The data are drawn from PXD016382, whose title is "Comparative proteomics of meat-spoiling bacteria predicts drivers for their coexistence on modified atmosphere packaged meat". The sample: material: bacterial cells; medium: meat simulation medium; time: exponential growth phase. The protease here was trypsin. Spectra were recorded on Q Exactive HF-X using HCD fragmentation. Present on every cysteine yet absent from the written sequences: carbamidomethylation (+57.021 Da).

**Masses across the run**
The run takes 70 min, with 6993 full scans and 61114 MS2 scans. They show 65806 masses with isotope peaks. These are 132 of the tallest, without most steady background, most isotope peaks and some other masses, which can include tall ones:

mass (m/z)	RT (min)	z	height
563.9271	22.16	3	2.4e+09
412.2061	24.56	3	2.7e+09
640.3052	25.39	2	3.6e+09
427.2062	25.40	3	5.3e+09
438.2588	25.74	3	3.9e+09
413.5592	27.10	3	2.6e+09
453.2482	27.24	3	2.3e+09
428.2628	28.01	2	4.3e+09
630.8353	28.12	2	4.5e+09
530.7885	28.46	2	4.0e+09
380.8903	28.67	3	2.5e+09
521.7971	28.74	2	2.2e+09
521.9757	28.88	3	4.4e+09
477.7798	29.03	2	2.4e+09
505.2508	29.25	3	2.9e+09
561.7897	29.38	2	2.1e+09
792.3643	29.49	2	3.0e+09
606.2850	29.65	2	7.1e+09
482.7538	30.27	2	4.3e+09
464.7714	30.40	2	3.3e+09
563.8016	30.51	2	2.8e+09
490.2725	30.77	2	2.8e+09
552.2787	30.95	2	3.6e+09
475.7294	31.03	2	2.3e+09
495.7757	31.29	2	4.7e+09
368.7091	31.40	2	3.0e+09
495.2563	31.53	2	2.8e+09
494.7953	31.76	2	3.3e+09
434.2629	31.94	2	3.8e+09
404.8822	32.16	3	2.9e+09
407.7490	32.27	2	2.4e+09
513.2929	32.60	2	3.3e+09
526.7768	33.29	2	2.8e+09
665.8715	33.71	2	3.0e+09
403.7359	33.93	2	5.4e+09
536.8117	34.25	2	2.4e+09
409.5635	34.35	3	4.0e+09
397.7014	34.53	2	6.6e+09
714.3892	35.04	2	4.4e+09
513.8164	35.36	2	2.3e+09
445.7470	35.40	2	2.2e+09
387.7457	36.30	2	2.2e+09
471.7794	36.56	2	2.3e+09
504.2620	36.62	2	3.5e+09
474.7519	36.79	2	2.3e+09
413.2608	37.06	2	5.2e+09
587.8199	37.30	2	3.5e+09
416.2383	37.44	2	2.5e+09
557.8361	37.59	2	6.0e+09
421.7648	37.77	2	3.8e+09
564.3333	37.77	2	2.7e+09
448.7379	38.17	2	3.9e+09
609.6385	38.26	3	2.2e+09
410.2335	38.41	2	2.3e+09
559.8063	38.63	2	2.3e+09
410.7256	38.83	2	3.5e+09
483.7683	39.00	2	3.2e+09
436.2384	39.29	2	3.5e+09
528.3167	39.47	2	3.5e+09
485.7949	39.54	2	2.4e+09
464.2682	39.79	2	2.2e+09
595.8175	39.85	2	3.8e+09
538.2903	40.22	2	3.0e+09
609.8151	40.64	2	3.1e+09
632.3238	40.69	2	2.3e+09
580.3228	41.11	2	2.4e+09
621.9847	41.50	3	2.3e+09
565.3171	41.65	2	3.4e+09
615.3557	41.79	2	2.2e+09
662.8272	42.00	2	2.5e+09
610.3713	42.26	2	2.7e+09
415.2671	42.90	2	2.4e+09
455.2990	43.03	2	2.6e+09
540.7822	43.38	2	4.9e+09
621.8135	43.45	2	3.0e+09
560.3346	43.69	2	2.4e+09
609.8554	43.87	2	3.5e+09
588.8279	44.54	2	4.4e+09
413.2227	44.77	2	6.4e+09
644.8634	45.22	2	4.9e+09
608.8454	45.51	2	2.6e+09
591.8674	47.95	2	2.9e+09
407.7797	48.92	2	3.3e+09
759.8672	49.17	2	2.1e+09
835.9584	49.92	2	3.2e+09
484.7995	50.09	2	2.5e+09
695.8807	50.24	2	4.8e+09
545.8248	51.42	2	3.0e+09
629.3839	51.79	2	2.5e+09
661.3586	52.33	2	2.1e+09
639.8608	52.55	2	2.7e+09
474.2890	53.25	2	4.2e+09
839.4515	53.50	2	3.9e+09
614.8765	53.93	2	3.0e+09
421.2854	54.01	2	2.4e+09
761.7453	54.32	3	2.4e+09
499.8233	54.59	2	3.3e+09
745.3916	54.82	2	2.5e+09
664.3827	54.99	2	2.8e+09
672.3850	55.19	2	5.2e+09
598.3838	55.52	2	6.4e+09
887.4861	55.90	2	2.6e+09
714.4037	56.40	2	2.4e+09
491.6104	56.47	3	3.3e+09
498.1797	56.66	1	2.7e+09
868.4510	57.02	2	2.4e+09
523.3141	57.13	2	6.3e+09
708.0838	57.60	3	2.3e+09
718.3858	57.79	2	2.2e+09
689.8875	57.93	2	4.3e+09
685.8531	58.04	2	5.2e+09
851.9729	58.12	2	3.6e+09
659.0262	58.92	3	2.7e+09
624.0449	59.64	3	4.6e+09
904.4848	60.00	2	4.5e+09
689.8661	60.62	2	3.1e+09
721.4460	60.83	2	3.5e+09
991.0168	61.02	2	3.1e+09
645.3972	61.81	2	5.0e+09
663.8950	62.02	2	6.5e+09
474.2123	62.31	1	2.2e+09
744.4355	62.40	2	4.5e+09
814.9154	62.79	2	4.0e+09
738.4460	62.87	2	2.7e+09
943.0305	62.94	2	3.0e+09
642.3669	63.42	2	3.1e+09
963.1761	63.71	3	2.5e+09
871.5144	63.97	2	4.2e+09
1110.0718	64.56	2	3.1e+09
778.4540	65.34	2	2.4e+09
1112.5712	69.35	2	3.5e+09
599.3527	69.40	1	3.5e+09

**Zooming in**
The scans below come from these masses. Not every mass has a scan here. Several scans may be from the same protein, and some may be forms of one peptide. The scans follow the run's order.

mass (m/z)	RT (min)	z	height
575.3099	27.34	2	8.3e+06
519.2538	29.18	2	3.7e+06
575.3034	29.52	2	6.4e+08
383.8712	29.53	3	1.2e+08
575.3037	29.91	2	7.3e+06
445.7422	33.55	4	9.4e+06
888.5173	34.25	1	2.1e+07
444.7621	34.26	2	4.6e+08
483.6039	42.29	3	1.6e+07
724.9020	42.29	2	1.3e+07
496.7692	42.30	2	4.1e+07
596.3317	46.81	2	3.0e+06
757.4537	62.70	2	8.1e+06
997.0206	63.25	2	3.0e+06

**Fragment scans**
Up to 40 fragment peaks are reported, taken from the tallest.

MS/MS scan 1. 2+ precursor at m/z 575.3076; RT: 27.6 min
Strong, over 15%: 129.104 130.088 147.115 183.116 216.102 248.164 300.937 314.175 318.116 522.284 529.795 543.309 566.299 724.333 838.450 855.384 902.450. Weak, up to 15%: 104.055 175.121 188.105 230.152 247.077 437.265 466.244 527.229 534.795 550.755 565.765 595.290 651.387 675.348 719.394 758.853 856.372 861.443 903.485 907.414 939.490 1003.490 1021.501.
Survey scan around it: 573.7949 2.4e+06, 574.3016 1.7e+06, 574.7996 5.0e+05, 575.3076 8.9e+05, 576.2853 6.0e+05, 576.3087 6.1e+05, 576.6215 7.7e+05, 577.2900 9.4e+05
Assigned peaks:
147.115,y1
719.394,y6
247.077,b2
318.116,b3
1003.490,b9
129.104,y1-H2O
130.088,y1-NH3
566.299,precursor-H2O²⁺
104.055,imm M
Putative peptide: MDALVESEKK
Estimated probability: 90%

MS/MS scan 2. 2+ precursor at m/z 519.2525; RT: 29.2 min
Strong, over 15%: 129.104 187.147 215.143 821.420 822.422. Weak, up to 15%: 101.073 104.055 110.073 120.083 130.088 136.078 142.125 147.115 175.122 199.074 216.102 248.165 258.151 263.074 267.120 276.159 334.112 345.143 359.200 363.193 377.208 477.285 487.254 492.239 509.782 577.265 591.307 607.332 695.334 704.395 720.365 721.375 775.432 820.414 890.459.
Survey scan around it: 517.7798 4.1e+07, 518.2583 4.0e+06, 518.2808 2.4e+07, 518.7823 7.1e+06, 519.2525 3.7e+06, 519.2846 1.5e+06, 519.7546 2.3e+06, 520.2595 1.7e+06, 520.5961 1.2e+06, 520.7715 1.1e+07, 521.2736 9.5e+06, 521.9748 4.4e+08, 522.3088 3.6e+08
Assigned peaks:
147.115,y1
276.159,y2
363.193,y3
492.239,y4
591.307,y5
704.395,y6
775.432,y7
890.459,y8
263.074,b2
334.112,b3
129.104,y1-H2O
130.088,y1-NH3
258.151,y2-H2O
199.074,b2-CH4SO
487.254,precursor-CH4SO²⁺
104.055,imm M
Putative peptide: M[Oxidation]DALVESEK
Estimated probability: 99%

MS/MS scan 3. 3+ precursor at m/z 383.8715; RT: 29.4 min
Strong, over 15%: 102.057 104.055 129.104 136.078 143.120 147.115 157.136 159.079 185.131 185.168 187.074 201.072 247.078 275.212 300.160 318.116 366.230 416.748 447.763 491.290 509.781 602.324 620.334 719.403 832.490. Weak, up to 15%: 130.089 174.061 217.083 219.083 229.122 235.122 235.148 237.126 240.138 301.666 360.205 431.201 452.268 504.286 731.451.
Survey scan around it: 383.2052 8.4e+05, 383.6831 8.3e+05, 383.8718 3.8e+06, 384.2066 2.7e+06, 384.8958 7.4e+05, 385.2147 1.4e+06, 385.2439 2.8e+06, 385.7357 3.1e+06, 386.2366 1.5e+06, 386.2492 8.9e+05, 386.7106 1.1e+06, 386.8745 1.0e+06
The same neutral mass as scan 1, at another charge, but 2 min later. The peaks in common include that scan's b2, b3, y1 and y6.
Assigned peaks:
147.115,y1
275.212,y2
491.290,y4
620.334,y5
719.403,y6
360.205,y6²⁺
832.490,y7
416.748,y7²⁺
452.268,y8²⁺
509.781,y9²⁺
247.078,b2
318.116,b3
431.201,b4
129.104,y1-H2O
130.089,y1-NH3
602.324,y5-H2O
301.666,y5-H2O²⁺
219.083,a2
157.136,internal AL-CO
159.079,internal DA-CO
185.131,internal AL
187.074,internal DA
217.083,internal ES
229.122,internal VE
300.160,internal DAL
102.057,imm E
104.055,imm M
Putative peptide: MDALVESEKK
Estimated probability: 99%

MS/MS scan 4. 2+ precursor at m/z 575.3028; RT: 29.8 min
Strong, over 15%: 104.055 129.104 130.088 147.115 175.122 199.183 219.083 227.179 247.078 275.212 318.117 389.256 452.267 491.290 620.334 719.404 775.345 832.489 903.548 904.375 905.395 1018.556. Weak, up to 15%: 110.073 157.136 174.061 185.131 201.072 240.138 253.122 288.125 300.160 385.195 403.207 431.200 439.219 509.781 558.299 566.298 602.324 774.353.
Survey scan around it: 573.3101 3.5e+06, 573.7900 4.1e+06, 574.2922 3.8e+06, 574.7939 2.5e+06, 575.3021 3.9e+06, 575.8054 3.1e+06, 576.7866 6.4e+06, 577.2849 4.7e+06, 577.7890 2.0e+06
The same neutral mass as scan 3, at another charge and at about the same time. The peaks in common include scan 3's y1, y2, y4, y5, y6, y7, y8²⁺ and y9²⁺.
Assigned peaks:
147.115,y1
275.212,y2
491.290,y4
620.334,y5
719.404,y6
832.489,y7
452.267,y8²⁺
1018.556,y9
509.781,y9²⁺
247.078,b2
318.117,b3
431.200,b4
129.104,y1-H2O
130.088,y1-NH3
602.324,y5-H2O
219.083,a2
403.207,a4
566.298,precursor-H2O²⁺
157.136,internal AL-CO
185.131,internal AL
300.160,internal DAL
104.055,imm M
Putative peptide: MDALVESEKK
Estimated probability: 99%

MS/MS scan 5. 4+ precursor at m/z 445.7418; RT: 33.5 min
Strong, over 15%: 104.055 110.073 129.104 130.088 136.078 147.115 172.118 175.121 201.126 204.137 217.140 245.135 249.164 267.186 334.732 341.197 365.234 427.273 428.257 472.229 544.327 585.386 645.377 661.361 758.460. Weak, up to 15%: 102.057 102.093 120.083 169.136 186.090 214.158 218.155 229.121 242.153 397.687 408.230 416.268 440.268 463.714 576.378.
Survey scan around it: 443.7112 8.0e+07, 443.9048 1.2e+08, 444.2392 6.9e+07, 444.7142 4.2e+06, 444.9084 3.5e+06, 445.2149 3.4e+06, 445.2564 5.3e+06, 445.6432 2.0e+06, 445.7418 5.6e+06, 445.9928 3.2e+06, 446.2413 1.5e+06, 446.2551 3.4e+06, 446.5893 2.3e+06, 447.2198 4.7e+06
Assigned peaks:
147.115,y1
341.197,y3
440.268,y4
365.234,b3
130.088,y1-NH3
463.714,y8-NH3²⁺
544.327,b5-NH3
104.055,imm M
110.073,imm H
136.078,imm Y
Putative peptide: KHVPVYIQEDMVGHK
Estimated probability: 90%

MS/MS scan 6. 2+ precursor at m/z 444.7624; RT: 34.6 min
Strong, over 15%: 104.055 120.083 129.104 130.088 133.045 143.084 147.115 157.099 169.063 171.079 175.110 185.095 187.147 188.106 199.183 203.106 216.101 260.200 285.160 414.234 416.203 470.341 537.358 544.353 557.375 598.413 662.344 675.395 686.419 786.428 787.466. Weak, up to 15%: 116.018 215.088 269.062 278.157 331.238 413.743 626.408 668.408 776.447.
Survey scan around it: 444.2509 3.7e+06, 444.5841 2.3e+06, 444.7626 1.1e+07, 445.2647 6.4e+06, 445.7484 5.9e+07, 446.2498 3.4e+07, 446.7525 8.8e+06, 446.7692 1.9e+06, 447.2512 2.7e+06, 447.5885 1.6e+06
Assigned peaks:
147.115,y1
260.200,y2
470.341,y4
557.375,y5
686.419,y6
787.466,y7
203.106,b2
129.104,y1-H2O
130.088,y1-NH3
668.408,y6-H2O
185.095,b2-H2O
175.110,a2
Putative peptide: TTESPLLK
Estimated probability: 99%
Probable co-eluting peptide: NTMVNALK (2+), giving b2 216.101, y3 331.238, y5 544.353, y6 675.395, y7 776.447

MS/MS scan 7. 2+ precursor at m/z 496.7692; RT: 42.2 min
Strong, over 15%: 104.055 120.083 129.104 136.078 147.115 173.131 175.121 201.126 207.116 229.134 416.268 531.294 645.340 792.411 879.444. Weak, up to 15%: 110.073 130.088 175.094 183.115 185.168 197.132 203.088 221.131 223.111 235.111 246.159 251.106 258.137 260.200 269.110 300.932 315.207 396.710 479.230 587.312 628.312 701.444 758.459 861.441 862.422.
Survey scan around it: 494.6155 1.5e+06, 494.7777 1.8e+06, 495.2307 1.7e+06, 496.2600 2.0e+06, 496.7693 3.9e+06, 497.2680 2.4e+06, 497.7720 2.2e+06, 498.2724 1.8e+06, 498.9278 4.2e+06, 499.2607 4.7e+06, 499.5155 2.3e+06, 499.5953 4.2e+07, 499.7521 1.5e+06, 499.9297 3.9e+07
Assigned peaks:
175.121,y1
246.159,y2
416.268,y4
531.294,y5
645.340,y6
792.411,y7
396.710,y7²⁺
879.444,y8
201.126,b2
229.134,y2-NH3
628.312,y6-NH3
861.441,y8-H2O
862.422,y8-NH3
183.115,b2-H2O
173.131,a2
207.116,internal SF-CO
235.111,internal SF
120.083,imm F
Putative peptide: ISFNDGLAR
Estimated probability: 99%

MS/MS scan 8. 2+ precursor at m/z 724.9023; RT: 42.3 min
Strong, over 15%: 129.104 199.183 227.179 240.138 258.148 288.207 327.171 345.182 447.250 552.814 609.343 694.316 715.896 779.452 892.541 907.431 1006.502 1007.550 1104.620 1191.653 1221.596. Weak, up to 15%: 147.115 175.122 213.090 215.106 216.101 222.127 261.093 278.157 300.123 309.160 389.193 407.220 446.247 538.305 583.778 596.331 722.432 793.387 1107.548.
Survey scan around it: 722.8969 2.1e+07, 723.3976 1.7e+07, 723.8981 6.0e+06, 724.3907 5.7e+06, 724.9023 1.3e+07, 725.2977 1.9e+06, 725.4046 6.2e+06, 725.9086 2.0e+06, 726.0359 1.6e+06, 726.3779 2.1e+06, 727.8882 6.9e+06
Assigned peaks:
175.122,y1
538.305,y4
609.343,y5
722.432,y6
779.452,y7
892.541,y8
1104.620,y10
552.814,y10²⁺
1191.653,y11
596.331,y11²⁺
258.148,b2
345.182,b3
240.138,b2-H2O
327.171,b3-H2O
447.250,b9-H2O²⁺
715.896,precursor-H2O²⁺
213.090,internal PD
300.123,internal SPD
Putative peptide: EKSPDIGLATVYR
Estimated probability: 99%

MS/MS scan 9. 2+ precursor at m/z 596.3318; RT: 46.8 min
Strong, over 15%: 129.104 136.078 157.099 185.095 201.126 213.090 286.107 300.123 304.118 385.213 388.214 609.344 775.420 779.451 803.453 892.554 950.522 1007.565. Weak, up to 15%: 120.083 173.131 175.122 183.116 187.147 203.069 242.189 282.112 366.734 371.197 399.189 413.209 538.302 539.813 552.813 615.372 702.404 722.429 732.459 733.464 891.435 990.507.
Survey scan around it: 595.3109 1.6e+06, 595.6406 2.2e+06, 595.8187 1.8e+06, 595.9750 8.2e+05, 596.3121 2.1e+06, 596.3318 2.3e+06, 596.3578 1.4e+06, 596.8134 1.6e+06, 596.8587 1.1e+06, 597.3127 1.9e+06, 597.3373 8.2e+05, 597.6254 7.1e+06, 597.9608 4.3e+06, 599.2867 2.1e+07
Relative to scan 8, this peptide measures about 257.14 Da lighter. Recurring here: that scan's y1, y4, y5, y6, y7 and y10²⁺.
Assigned peaks:
175.122,y1
538.302,y4
609.344,y5
722.429,y6
779.451,y7
1007.565,y9
552.813,y10²⁺
185.095,b2
300.123,b3
413.209,b4
282.112,b3-H2O
157.099,a2
385.213,a4
136.078,imm Y
Putative peptide: SPDIGLATVYR
Estimated probability: 99%

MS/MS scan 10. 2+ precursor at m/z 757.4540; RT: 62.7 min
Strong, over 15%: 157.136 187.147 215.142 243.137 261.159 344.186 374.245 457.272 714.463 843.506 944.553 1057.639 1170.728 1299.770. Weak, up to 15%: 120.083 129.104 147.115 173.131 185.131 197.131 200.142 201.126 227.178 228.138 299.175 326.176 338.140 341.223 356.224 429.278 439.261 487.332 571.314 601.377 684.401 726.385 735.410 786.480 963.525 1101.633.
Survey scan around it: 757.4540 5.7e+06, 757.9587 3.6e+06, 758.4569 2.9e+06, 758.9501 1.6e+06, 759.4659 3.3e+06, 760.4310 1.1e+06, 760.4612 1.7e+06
Assigned peaks:
147.115,y1
261.159,y2
374.245,y3
487.332,y4
601.377,y5
714.463,y6
843.506,y7
944.553,y8
1057.639,y9
1170.728,y10
1299.770,y11
215.142,b2
344.186,b3
457.272,b4
129.104,y1-H2O
197.131,b2-H2O
326.176,b3-H2O
439.261,b4-H2O
187.147,a2
429.278,a4
200.142,internal LN-CO
227.178,internal IL
228.138,internal LN
243.137,internal LE
341.223,internal LNI
356.224,internal LEI
Putative peptide: TLEILTELNIINK
Estimated probability: 99%

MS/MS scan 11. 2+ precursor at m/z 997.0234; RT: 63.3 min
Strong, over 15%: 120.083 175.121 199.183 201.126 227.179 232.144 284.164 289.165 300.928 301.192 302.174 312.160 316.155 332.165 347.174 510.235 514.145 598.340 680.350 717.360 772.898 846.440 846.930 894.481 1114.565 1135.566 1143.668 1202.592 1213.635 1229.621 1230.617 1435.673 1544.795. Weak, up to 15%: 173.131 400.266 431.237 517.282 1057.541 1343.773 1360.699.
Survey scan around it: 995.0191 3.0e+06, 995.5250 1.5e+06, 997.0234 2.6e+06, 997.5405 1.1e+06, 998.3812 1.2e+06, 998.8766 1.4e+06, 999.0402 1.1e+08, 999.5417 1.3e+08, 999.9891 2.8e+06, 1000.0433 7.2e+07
Assigned peaks:
175.121,y1
232.144,y2
347.174,y3
510.235,y4
680.350,y6
894.481,y8
1057.541,y9
1114.565,y10
1213.635,y11
1360.699,y12
1544.795,y14
772.898,y14²⁺
846.440,y15²⁺
302.174,b3
284.164,b3-H2O
431.237,b4-H2O
332.165,internal FPS
120.083,imm F
Putative peptide: STIFPSFVGYTIAVYDGR
Estimated probability: 98%

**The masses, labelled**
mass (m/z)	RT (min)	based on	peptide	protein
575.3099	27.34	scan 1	MDALVESEKK	rpsS
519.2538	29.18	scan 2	M[Oxidation]DALVESEK	rpsS
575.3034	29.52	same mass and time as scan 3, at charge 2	MDALVESEKK	rpsS
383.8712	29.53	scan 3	MDALVESEKK	rpsS
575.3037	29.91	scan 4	MDALVESEKK	rpsS
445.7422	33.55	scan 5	KHVPVYIQEDMVGHK	rpsS
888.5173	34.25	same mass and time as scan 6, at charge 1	TTESPLLK	Transcriptional repressor (A0A2R8A0H5)
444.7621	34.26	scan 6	TTESPLLK	Transcriptional repressor (A0A2R8A0H5)
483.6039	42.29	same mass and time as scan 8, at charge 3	EKSPDIGLATVYR	Transcriptional repressor (A0A2R8A0H5)
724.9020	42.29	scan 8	EKSPDIGLATVYR	Transcriptional repressor (A0A2R8A0H5)
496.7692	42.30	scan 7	ISFNDGLAR	Transcriptional repressor (A0A2R8A0H5)
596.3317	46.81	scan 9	SPDIGLATVYR	Transcriptional repressor (A0A2R8A0H5)
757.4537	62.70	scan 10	TLEILTELNIINK	Transcriptional repressor (A0A2R8A0H5)
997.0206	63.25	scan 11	STIFPSFVGYTIAVYDGR	rpsS

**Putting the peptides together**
- Scans 1, 2, 3, 4, 5 and 11: 4 peptides of Small ribosomal subunit protein uS19 (rpsS, A0A2R7ZUA7). These scans cover residues 19-28 and 38-70 of its 92 residues.
- Scans 6, 7, 8, 9 and 10: 5 peptides of Transcriptional repressor (CKN69_10540, A0A2R8A0H5). These scans cover residues 3-10 and 52-86 of its 152 residues.